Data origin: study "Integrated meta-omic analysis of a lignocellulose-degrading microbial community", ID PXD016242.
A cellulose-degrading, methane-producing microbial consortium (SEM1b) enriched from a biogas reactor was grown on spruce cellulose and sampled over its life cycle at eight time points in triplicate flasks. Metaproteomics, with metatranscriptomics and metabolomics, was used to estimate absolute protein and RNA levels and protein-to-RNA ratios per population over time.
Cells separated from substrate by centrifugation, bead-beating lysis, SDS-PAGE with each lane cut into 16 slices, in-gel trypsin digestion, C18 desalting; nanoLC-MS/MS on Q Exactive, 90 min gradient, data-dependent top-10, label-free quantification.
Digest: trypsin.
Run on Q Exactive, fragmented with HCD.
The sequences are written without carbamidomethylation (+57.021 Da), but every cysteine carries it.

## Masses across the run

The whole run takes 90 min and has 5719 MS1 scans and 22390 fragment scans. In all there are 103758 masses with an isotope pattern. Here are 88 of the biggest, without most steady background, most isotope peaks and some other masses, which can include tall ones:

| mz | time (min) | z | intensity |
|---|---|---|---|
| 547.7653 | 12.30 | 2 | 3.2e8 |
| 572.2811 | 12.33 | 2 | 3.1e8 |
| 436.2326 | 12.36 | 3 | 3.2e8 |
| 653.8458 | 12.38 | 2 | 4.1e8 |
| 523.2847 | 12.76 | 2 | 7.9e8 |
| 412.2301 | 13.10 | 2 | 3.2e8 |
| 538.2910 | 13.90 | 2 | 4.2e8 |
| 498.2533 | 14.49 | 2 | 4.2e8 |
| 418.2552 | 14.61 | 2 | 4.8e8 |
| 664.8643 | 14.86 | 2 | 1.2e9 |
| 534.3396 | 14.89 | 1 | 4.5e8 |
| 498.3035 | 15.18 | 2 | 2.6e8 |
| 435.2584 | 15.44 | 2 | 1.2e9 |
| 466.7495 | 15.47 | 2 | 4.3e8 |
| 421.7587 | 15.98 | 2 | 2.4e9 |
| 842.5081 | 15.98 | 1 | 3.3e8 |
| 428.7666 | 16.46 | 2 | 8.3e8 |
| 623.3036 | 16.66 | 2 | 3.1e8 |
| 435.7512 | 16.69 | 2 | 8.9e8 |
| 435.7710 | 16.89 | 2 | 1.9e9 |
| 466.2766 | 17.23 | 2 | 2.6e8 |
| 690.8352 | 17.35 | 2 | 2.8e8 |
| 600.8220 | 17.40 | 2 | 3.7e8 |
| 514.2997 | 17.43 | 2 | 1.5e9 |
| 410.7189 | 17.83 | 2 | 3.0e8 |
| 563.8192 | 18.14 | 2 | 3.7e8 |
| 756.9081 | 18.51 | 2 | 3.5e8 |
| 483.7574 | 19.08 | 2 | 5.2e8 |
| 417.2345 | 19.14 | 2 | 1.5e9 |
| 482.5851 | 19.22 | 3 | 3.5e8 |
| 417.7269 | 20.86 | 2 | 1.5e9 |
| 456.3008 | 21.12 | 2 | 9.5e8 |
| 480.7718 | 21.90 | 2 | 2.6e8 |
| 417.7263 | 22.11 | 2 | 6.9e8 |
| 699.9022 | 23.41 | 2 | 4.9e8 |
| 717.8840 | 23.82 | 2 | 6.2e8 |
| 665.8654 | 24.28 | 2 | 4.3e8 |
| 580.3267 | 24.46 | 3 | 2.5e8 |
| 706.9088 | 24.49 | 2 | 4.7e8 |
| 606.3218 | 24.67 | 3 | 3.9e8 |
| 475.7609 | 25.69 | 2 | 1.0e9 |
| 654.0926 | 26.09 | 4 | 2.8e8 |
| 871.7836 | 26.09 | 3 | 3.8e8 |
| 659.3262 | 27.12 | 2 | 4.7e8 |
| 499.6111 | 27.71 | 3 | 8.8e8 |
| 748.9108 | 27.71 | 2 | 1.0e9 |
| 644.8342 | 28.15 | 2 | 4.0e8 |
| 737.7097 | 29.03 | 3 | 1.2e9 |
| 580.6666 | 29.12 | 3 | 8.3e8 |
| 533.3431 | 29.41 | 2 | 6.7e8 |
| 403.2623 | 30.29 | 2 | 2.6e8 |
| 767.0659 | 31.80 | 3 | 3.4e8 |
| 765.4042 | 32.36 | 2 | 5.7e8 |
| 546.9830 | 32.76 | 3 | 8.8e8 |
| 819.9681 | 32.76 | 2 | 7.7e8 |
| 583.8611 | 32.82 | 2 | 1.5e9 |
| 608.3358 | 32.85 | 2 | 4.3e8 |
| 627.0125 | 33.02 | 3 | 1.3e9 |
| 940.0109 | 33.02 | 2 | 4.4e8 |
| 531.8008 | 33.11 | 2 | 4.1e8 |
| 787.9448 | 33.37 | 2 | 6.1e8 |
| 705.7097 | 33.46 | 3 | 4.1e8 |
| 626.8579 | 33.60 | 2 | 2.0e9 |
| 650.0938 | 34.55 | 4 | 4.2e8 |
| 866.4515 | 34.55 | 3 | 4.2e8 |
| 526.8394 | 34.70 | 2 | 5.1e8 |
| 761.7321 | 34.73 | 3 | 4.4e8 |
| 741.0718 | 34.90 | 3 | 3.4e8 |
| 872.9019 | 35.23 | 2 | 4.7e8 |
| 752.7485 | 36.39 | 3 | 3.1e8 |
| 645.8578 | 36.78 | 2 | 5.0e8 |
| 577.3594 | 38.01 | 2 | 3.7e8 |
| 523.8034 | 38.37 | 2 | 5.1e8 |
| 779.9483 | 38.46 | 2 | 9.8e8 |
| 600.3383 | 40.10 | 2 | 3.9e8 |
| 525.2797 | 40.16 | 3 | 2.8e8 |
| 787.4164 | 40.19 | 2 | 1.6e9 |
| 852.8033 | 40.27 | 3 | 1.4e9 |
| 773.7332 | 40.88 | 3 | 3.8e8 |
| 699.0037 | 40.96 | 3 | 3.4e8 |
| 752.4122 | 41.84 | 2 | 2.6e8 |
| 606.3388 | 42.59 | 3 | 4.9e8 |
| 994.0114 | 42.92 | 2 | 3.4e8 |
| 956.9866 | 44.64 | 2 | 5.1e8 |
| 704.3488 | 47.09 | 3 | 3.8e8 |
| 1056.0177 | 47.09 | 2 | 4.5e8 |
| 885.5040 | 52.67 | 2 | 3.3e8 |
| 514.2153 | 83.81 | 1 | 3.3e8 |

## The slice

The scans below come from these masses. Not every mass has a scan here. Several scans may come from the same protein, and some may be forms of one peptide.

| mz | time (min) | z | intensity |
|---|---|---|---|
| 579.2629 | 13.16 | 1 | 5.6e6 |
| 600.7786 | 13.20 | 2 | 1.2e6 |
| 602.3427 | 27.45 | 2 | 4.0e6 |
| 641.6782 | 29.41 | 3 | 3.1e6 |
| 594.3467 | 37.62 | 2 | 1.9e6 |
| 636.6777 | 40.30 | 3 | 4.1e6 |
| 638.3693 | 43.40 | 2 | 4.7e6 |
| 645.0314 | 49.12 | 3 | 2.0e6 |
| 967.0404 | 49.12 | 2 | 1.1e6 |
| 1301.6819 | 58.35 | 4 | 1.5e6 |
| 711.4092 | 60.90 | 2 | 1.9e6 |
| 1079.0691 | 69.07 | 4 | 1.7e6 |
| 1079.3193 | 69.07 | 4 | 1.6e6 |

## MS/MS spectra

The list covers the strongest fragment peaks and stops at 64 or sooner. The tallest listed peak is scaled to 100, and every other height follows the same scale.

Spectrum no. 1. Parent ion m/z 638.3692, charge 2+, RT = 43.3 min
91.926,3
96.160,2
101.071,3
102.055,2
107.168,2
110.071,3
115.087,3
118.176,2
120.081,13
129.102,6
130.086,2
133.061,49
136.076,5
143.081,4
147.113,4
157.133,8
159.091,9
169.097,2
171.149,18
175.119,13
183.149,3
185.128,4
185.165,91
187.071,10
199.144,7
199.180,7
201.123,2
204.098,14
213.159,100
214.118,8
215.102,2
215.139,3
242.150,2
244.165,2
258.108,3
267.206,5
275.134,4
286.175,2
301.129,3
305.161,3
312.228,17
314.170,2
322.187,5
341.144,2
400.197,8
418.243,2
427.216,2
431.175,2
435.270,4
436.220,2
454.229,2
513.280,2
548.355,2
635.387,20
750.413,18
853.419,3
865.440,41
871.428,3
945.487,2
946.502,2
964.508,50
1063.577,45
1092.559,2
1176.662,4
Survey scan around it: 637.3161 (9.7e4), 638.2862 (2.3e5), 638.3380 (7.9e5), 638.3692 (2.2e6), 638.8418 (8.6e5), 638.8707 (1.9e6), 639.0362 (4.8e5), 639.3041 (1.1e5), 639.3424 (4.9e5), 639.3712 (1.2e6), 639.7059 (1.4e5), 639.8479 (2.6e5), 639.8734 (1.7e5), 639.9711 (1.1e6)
Identified fragments:
175.119 → y1 +R
322.187 → y2 +F
435.270 → y3 +L
548.355 → y4 +L
635.387 → y5 +S
750.413 → y6 +D
865.440 → y7 +D
964.508 → y8 +V
1063.577 → y9 +V
1176.662 → y10 +L
213.159 → b2 +VL
312.228 → b3 +V
305.161 → y2-NH3
418.243 → y3-NH3
946.502 → y8-H2O
185.165 → a2
171.149 → int(VV-CO)
199.144 → int(VV)
201.123 → int(SL)
215.102 → int(VD)
314.170 → int(VVD)
431.175 → int(DDSL)
120.081 → Imm-F
Possible identities:
#1 VLVVDDSLLFR (confidence 0.99)
Protein: Protein-glutamate methylesterase/protein-glutamine glutaminase (cheB, A3DDL3, Acetivibrio thermocellus)

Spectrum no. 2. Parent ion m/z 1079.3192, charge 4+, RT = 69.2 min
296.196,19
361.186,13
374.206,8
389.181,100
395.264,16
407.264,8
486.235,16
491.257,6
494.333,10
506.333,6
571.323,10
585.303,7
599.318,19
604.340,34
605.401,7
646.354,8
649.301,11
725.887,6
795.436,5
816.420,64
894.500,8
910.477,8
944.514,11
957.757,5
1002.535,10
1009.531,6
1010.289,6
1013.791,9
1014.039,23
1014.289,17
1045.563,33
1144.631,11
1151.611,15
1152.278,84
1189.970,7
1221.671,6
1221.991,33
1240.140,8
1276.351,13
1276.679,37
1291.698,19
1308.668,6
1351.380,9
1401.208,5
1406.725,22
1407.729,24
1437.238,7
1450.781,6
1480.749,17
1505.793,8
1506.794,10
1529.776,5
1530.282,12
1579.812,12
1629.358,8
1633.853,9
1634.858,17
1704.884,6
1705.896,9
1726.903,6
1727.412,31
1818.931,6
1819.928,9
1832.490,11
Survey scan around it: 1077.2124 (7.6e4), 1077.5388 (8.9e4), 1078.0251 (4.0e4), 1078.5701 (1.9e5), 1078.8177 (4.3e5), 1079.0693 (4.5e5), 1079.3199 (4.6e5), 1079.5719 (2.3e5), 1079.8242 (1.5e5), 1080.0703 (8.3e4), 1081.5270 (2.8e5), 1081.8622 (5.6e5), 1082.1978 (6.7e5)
Identified fragments:
491.257 → y4
604.340 → y5 +L
816.420 → y7 +PD
944.514 → y8 +K
1045.563 → y9 +T
1144.631 → y10 +V
1291.698 → y11 +F
646.354 → y11++
1406.725 → y12 +D
1505.793 → y13 +V
1633.853 → y15 +GA
1704.884 → y16 +A
1819.928 → y17 +N[+0.9840]
910.477 → y17++
1002.535 → y19++ +AL
1240.140 → y23++
1308.668 → y24++ +H
1437.238 → y27++ +AVS
1480.749 → y28++ +S
1530.282 → y29++ +V
1579.812 → y30++ +V
1629.358 → y31++ +V
1727.412 → y33++ +PV
1832.490 → y35++ +PI
1221.991 → y35+++
1276.351 → y36+++ +Y
1351.380 → y38+++ +PQ
1013.791 → y38++++
486.235 → b4
649.301 → b5 +Y
585.303 → b5-CH4SO
795.436 → b7-CH4SO
296.196 → int(PVV)
361.186 → int(NVF)
374.206 → int(YPI)
389.181 → int(PQY)
395.264 → int(PVVV)
407.264 → int(PIPV)
494.333 → int(PVVVV)
506.333 → int(PIPVV)
599.318 → int(PQYPI)
605.401 → int(PIPVVV)
1014.039 → y38++++ iso1
1014.289 → y38++++ iso2
1276.679 → y36+++ iso1
1407.729 → y12 iso1
1506.794 → y13 iso1
1634.858 → y15 iso1
1705.896 → y16 iso1
Possible identities:
#1 LM[+15.9949]PQYPIPVVVVSAVSHNVFDALN[+0.9840]AGAVDFVTKPDLSTQR via the M+2 peak (confidence 0.55)
#2 LM[+15.9949]PQYPIPVVVVSAVSHN[+0.9840]VFDALNAGAVDFVTKPDLSTQR via the M+2 peak (confidence 0.35)
Protein: Protein-glutamate methylesterase/protein-glutamine glutaminase (cheB, A3DDL3, Acetivibrio thermocellus)

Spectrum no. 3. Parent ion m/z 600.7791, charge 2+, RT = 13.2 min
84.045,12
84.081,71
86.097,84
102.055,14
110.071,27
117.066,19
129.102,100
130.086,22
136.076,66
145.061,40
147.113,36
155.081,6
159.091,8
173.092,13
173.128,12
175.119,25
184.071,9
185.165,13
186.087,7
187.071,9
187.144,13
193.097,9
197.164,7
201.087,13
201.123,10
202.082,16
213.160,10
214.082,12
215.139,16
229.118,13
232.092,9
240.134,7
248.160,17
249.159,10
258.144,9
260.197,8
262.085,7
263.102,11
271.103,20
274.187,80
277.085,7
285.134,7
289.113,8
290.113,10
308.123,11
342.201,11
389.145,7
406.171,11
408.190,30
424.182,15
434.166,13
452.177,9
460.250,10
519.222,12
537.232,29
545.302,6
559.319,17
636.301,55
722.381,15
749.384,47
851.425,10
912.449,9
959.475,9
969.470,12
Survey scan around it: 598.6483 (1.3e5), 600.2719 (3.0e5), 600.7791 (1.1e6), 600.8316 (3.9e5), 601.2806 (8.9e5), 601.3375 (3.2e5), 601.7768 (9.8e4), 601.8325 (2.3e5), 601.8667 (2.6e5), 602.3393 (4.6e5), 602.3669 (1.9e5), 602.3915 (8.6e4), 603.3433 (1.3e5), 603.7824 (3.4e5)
Identified fragments:
147.113 → y1 +K
248.160 → y2 +T
408.190 → y3 +C
537.232 → y4 +E
636.301 → y5 +V
749.384 → y6 +I
912.449 → y7 +Y
969.470 → y8 +G
145.061 → b2 +SG
232.092 → b3 +S
289.113 → b4 +G
452.177 → b5 +Y
129.102 → y1-H2O
130.086 → y1-NH3
519.222 → y4-H2O
214.082 → b3-H2O
271.103 → b4-H2O
434.166 → b5-H2O
117.066 → a2
424.182 → a5
184.071 → int(GSG-H2O)
185.165 → int(IV-CO)
201.123 → int(VE-CO)
202.082 → int(GSG)
213.160 → int(IV)
229.118 → int(VE)
262.085 → int(CT)
290.113 → int(SGY-H2O)
308.123 → int(SGY)
342.201 → int(IVE)
389.145 → int(VEC)
84.045 → Imm-E-H2O
84.081 → Imm-K-NH3
86.097 → Imm-L/I
102.055 → Imm-E
136.076 → Imm-Y
Possible identities:
#1 SGSGYIVECTK (confidence 0.90)
Protein: Protein-glutamate methylesterase/protein-glutamine glutaminase (cheB, A3DDL3, Acetivibrio thermocellus)

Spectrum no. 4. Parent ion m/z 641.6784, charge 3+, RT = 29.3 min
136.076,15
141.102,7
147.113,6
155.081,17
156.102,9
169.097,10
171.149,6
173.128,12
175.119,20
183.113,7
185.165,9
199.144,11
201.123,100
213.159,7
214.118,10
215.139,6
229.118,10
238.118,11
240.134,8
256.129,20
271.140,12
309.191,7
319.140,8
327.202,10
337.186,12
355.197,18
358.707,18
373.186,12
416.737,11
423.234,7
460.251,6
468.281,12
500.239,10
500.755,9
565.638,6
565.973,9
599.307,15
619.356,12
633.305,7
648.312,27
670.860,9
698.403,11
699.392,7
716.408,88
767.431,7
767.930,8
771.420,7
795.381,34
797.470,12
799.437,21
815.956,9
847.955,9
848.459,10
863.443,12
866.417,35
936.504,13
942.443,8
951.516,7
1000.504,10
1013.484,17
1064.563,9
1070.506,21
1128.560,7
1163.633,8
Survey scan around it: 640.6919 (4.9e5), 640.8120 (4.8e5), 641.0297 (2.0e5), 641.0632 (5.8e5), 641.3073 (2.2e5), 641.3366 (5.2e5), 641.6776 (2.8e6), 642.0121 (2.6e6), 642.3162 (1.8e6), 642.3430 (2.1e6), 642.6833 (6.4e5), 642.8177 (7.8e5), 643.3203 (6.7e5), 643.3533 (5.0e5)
Identified fragments:
175.119 → y1 +R
423.234 → y3 +FT
619.356 → y5 +PV
716.408 → y6 +P
358.707 → y6++
863.443 → y7 +M[+15.9949]
1000.504 → y8 +H
500.755 → y8++
1128.560 → y9 +Q
670.860 → y11++ +IV
847.955 → y15++
565.638 → y15+++
229.118 → b2 +DI
698.403 → y6-H2O
936.504 → y8-CH4SO
1064.563 → y9-CH4SO
1163.633 → y10-CH4SO
815.956 → y15-CH4SO++
201.123 → a2
238.118 → int(PGT-H2O)
256.129 → int(PGT)
355.197 → int(PGTV)
468.281 → int(PGTVI)
565.973 → y15+++ iso1
848.459 → y15++ iso1
Possible identities:
#1 DIPGTVIVQHM[+15.9949]PPVFTR (confidence 0.99)
Protein: Protein-glutamate methylesterase/protein-glutamine glutaminase (cheB, A3DDL3, Acetivibrio thermocellus)

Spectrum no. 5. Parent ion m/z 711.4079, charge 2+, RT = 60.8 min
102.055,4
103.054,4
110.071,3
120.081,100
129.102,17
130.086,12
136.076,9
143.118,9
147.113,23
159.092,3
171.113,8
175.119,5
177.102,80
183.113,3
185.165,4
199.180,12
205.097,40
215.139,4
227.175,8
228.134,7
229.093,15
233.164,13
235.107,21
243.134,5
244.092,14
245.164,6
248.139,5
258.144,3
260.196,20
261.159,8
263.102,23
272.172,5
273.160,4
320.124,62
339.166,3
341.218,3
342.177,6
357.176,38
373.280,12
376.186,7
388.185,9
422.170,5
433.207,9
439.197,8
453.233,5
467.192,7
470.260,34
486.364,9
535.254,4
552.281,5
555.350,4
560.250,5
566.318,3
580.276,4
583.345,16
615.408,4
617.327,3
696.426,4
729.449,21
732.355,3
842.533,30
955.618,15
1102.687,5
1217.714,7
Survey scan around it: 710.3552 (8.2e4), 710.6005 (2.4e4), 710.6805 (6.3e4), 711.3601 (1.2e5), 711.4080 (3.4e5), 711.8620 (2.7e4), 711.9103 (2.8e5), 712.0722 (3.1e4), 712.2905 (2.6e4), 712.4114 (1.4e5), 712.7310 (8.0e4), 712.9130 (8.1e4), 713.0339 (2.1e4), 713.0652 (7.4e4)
Identified fragments:
147.113 → y1 +K
260.196 → y2 +I
373.280 → y3 +I
486.364 → y4 +L
615.408 → y5 +E
729.449 → y6 +N
842.533 → y7 +I
955.618 → y8 +L
1102.687 → y9 +F
1217.714 → y10 +D
205.097 → b2 +GF
320.124 → b3 +D
467.192 → b4 +F
580.276 → b5 +L
129.102 → y1-H2O
130.086 → y1-NH3
177.102 → a2
439.197 → a4
552.281 → a5
199.180 → int(LI-CO)
215.139 → int(EL-CO)
227.175 → int(LI)
228.134 → int(IN)
233.164 → int(FL-CO)
235.107 → int(FD-CO)
243.134 → int(EL)
244.092 → int(NE)
261.159 → int(FL)
263.102 → int(FD)
339.166 → int(INE-H2O)
341.218 → int(LIN)
357.176 → int(INE)
376.186 → int(DFL)
470.260 → int(LINE)
102.055 → Imm-E
120.081 → Imm-F
Possible identities:
#1 GFDFLINELIIK (confidence 0.99)
Protein: Protein-glutamate methylesterase/protein-glutamine glutaminase (cheB, A3DDL3, Acetivibrio thermocellus)

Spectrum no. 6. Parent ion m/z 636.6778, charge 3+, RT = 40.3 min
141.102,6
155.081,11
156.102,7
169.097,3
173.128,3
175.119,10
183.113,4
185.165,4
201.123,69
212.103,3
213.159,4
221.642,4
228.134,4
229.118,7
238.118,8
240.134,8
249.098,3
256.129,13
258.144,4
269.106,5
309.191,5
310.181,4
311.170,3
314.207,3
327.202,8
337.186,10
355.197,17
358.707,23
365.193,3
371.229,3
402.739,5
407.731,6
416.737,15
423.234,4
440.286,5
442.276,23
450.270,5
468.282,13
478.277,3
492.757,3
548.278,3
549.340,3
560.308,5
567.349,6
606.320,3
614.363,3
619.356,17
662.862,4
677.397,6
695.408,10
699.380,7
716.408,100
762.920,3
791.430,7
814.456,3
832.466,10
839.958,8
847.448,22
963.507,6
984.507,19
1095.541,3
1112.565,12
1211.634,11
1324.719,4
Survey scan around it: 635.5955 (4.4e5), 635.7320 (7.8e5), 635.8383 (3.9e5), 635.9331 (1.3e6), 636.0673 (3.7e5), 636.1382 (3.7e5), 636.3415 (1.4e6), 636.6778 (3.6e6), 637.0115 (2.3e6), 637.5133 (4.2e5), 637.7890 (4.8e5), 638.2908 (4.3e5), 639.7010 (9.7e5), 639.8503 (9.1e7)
Identified fragments:
175.119 → y1 +R
423.234 → y3 +FT
619.356 → y5 +PV
310.181 → y5++
716.408 → y6 +P
358.707 → y6++
847.448 → y7 +M
984.507 → y8 +H
492.757 → y8++
1112.565 → y9 +Q
1211.634 → y10 +V
606.320 → y10++
1324.719 → y11 +I
662.862 → y11++
762.920 → y13++ +TV
791.430 → y14++ +G
839.958 → y15++ +P
560.308 → y15+++
229.118 → b2 +DI
699.380 → y6-NH3
1095.541 → y9-NH3
548.278 → y9-NH3++
201.123 → a2
155.081 → int(PG)
185.165 → int(VI-CO)
213.159 → int(VI)
228.134 → int(VQ)
238.118 → int(PGT-H2O)
240.134 → int(GTV-H2O)
256.129 → int(PGT)
258.144 → int(GTV)
269.106 → int(HM)
314.207 → int(TVI)
355.197 → int(PGTV)
365.193 → int(VQH)
371.229 → int(GTVI)
440.286 → int(VIVQ)
468.282 → int(PGTVI)
478.277 → int(IVQH)
567.349 → int(PGTVIV)
Possible identities:
#1 DIPGTVIVQHMPPVFTR via the M+1 peak (confidence 0.99)
Protein: Protein-glutamate methylesterase/protein-glutamine glutaminase (cheB, A3DDL3, Acetivibrio thermocellus)

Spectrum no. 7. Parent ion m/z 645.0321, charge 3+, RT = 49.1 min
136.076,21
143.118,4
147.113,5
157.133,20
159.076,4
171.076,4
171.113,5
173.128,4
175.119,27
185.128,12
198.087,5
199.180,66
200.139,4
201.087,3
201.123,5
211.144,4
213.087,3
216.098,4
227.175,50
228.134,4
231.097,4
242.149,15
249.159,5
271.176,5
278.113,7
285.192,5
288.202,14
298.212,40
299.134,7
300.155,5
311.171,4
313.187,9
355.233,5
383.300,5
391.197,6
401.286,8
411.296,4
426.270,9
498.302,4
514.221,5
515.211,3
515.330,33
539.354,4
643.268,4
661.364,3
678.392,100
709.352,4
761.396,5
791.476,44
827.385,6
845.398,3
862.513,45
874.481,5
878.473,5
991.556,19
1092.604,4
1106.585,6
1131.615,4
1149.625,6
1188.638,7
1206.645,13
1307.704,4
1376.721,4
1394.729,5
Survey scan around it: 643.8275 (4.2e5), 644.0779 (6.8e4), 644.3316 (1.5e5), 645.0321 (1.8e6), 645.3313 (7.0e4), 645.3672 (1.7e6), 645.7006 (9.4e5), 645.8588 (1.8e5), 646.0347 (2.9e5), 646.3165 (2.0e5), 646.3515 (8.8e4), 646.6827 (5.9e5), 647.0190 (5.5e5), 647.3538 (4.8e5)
Identified fragments:
175.119 → y1 +R
288.202 → y2 +L
401.286 → y3 +L
515.330 → y4 +N
678.392 → y5 +Y
791.476 → y6 +I
862.513 → y7 +A
991.556 → y8 +E
1092.604 → y9 +T
1149.625 → y10 +G
1206.645 → y11 +G
1307.704 → y12 +T
1394.729 → y13 +S
227.175 → b2 +II
298.212 → b3 +A
411.296 → b4 +I
539.354 → b6 +GA
271.176 → y2-NH3
498.302 → y4-NH3
661.364 → y5-NH3
1131.615 → y10-H2O
1188.638 → y11-H2O
1376.721 → y13-H2O
199.180 → a2
383.300 → a4
143.118 → int(IG-CO)
157.133 → int(IA-CO)
159.076 → int(AS)
171.113 → int(IG)
185.128 → int(IA)
198.087 → int(GAS-H2O)
200.139 → int(NL-CO)
201.087 → int(EA)
213.087 → int(TE-H2O)
216.098 → int(GAS)
228.134 → int(NL)
231.097 → int(TE)
242.149 → int(AIG)
278.113 → int(YN)
313.187 → int(AIGA)
355.233 → int(IAIG)
391.197 → int(IYN)
136.076 → Imm-Y
Possible identities:
#1 IIAIGASTGGTEAIYNLLR (confidence 0.99)
Protein: Protein-glutamate methylesterase/protein-glutamine glutaminase (cheB, A3DDL3, Acetivibrio thermocellus)

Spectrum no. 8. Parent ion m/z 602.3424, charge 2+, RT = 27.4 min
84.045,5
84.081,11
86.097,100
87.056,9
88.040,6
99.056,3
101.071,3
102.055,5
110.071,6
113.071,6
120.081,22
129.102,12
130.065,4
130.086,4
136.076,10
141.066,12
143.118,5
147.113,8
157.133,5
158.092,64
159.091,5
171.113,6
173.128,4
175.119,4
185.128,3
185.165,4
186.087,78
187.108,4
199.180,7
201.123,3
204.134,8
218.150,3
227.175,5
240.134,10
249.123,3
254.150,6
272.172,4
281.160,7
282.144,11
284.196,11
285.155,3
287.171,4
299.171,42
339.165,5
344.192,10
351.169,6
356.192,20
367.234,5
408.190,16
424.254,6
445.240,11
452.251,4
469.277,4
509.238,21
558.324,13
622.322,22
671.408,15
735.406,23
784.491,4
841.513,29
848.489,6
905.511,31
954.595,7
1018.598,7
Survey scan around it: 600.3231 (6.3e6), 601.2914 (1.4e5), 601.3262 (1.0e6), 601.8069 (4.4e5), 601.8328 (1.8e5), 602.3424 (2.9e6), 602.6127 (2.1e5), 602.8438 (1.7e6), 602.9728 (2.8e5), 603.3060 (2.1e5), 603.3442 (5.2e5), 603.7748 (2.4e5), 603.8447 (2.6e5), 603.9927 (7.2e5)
Identified fragments:
147.113 → y1 +K
204.134 → y2 +G
351.169 → y3 +M[+15.9949]
408.190 → y4 +G
509.238 → y5 +T
622.322 → y6 +L
735.406 → y7 +I
848.489 → y8 +I
905.511 → y9 +G
1018.598 → y10 +I
186.087 → b2 +NA
299.171 → b3 +I
356.192 → b4 +G
469.277 → b5 +I
129.102 → y1-H2O
130.086 → y1-NH3
187.108 → y2-NH3
287.171 → y3-CH4SO
344.192 → y4-CH4SO
445.240 → y5-CH4SO
558.324 → y6-CH4SO
671.408 → y7-CH4SO
784.491 → y8-CH4SO
841.513 → y9-CH4SO
954.595 → y10-CH4SO
281.160 → b3-H2O
282.144 → b3-NH3
339.165 → b4-NH3
452.251 → b5-NH3
87.056 → a1
158.092 → a2
143.118 → int(IG-CO)
157.133 → int(AI-CO)
171.113 → int(IG)
185.128 → int(AI)
199.180 → int(II-CO)
227.175 → int(II)
284.196 → int(IGI)
84.081 → Imm-K-NH3
86.097 → Imm-L/I
Possible identities:
#1 NAIGIILTGM[+15.9949]GK (confidence 0.99)
Protein: Protein-glutamate methylesterase/protein-glutamine glutaminase (cheB, A3DDL3, Acetivibrio thermocellus)

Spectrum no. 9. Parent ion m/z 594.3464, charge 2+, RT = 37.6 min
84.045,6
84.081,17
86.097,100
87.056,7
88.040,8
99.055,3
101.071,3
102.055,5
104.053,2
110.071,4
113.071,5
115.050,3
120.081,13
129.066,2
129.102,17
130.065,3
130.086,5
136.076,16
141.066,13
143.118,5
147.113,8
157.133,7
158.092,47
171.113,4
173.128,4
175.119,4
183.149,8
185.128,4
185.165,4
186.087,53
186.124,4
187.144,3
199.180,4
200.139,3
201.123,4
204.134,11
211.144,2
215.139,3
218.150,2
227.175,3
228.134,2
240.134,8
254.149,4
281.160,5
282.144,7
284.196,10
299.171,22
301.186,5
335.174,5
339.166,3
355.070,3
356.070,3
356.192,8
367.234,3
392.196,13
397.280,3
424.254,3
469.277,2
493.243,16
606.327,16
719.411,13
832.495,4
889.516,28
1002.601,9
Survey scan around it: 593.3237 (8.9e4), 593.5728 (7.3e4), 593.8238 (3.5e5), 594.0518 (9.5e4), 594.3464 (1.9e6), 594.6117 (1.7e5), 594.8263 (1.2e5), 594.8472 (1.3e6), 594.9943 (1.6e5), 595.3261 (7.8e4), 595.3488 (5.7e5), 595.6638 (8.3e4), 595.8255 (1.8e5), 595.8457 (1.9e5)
Relative to scan 8, this peptide measures about 15.99 Da lighter. Shared peaks include scan 8's b2, b3, b4, b5, y1 and y2. Shifted by that mass: scan 8's y3 to 335.174, y4 to 392.196, y5 to 493.243, y6 to 606.327, y7 to 719.411.
Identified fragments:
147.113 → y1 +K
204.134 → y2 +G
335.174 → y3 +M
392.196 → y4 +G
493.243 → y5 +T
606.327 → y6 +L
719.411 → y7 +I
832.495 → y8 +I
889.516 → y9 +G
1002.601 → y10 +I
186.087 → b2 +NA
299.171 → b3 +I
356.192 → b4 +G
469.277 → b5 +I
129.102 → y1-H2O
130.086 → y1-NH3
186.124 → y2-H2O
281.160 → b3-H2O
282.144 → b3-NH3
339.166 → b4-NH3
87.056 → a1
158.092 → a2
143.118 → int(IG-CO)
157.133 → int(AI-CO)
171.113 → int(IG)
185.128 → int(AI)
187.144 → int(LT-CO)
199.180 → int(II-CO)
215.139 → int(LT)
227.175 → int(II)
284.196 → int(IGI)
397.280 → int(IGII)
84.081 → Imm-K-NH3
86.097 → Imm-L/I
104.053 → Imm-M
Possible identities:
#1 NAIGIILTGMGK (confidence 0.99)
Protein: Protein-glutamate methylesterase/protein-glutamine glutaminase (cheB, A3DDL3, Acetivibrio thermocellus)

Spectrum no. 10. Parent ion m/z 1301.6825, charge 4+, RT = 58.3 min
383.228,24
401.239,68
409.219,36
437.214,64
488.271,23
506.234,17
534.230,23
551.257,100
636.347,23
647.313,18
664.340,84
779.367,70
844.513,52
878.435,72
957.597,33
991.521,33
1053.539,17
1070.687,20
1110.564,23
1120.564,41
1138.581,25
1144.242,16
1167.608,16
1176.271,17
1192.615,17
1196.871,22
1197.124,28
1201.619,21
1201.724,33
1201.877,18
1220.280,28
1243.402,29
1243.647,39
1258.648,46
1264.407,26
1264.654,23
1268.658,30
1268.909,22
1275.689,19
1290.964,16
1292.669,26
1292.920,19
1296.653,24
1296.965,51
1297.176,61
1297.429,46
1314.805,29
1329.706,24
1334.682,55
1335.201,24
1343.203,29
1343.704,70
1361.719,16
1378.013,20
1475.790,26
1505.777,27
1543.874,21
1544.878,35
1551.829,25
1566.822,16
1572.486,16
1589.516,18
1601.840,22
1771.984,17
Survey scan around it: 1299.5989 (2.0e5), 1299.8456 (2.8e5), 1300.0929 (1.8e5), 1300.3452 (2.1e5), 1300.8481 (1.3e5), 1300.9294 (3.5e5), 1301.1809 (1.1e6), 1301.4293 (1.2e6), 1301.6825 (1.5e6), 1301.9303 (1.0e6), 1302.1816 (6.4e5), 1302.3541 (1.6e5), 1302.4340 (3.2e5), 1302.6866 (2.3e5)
Identified fragments: no ion series assigned
Possible identities: not identified

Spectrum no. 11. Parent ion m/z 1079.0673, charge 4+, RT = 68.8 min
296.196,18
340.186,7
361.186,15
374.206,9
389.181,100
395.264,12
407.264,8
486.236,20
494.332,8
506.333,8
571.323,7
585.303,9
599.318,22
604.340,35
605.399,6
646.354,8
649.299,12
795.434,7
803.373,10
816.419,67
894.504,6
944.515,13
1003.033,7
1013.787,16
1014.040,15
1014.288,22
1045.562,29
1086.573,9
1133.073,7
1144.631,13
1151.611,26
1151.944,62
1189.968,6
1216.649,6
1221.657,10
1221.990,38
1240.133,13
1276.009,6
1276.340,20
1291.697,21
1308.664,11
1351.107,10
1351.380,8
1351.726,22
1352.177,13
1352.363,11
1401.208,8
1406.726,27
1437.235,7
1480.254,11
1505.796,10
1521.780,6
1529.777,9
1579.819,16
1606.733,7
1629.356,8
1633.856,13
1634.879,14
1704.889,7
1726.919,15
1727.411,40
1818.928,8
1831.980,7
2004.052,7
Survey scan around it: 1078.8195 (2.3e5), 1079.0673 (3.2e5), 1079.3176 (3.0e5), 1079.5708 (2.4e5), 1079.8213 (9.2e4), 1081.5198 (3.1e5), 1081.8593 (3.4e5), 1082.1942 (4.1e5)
Identified fragments:
604.340 → y5
816.419 → y7 +PD
944.515 → y8 +K
1045.562 → y9 +T
1144.631 → y10 +V
1291.697 → y11 +F
646.354 → y11++
1406.726 → y12 +D
1505.796 → y13 +V
1633.856 → y15 +GA
1704.889 → y16 +A
1818.928 → y17 +N
1133.073 → y21++
1401.208 → y26++
1480.254 → y28++ +SA
1529.777 → y29++ +V
1726.919 → y33++
1151.611 → y33+++
1831.980 → y35++ +PI
1221.657 → y35+++
1276.009 → y36+++ +Y
486.236 → b4
649.299 → b5 +Y
585.303 → b5-CH4SO
795.434 → b7-CH4SO
296.196 → int(PVV)
361.186 → int(NVF)
374.206 → int(YPI)
389.181 → int(PQY)
395.264 → int(PVVV)
407.264 → int(PIPV)
494.332 → int(PVVVV)
506.333 → int(PIPVV)
599.318 → int(PQYPI)
605.399 → int(PIPVVV)
1151.944 → y33+++ iso1
1221.990 → y35+++ iso1
1276.340 → y36+++ iso1
1727.411 → y33++ iso1
Possible identities:
#1 LM[+15.9949]PQYPIPVVVVSAVSHNVFDALNAGAVDFVTKPDLSTQR via the M+2 peak (confidence 0.55)
#2 LM[+15.9949]PQYPIPVVVVSAVSHN[+0.9840]VFDALNAGAVDFVTKPDLSTQR via the M+1 peak (confidence 0.30)
The 1 Da shift has two readings: isotope or deamidation.
Protein: Protein-glutamate methylesterase/protein-glutamine glutaminase (cheB, A3DDL3, Acetivibrio thermocellus)

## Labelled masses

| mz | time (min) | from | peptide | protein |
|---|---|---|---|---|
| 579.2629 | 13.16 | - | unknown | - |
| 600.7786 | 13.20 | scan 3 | SGSGYIVECTK | cheB |
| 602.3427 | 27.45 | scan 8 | NAIGIILTGM[+15.9949]GK | cheB |
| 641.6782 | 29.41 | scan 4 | DIPGTVIVQHM[+15.9949]PPVFTR | cheB |
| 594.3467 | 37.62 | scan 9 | NAIGIILTGMGK | cheB |
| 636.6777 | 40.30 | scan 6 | DIPGTVIVQHMPPVFTR via the M+1 peak | cheB |
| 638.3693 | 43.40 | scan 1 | VLVVDDSLLFR | cheB |
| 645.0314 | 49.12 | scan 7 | IIAIGASTGGTEAIYNLLR | cheB |
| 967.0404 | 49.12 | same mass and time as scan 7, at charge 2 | IIAIGASTGGTEAIYNLLR | cheB |
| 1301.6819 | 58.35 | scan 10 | unknown | - |
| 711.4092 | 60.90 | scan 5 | GFDFLINELIIK | cheB |
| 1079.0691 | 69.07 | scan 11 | LM[+15.9949]PQYPIPVVVVSAVSHNVFDALNAGAVDFVTKPDLSTQR via the M+2 peak (uncertain) | cheB |
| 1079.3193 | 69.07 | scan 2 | LM[+15.9949]PQYPIPVVVVSAVSHNVFDALN[+0.9840]AGAVDFVTKPDLSTQR via the M+2 peak (uncertain) | cheB |

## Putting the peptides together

- Scans 1, 2, 3, 4, 5, 6, 7, 8, 9 and 11: 7 peptides of Protein-glutamate methylesterase/protein-glutamine glutaminase (cheB, A3DDL3, Acetivibrio thermocellus). These scans cover residues 15-25, 80-131, 164-182, 187-203, 245-255 and 280-291 of its 347 residues.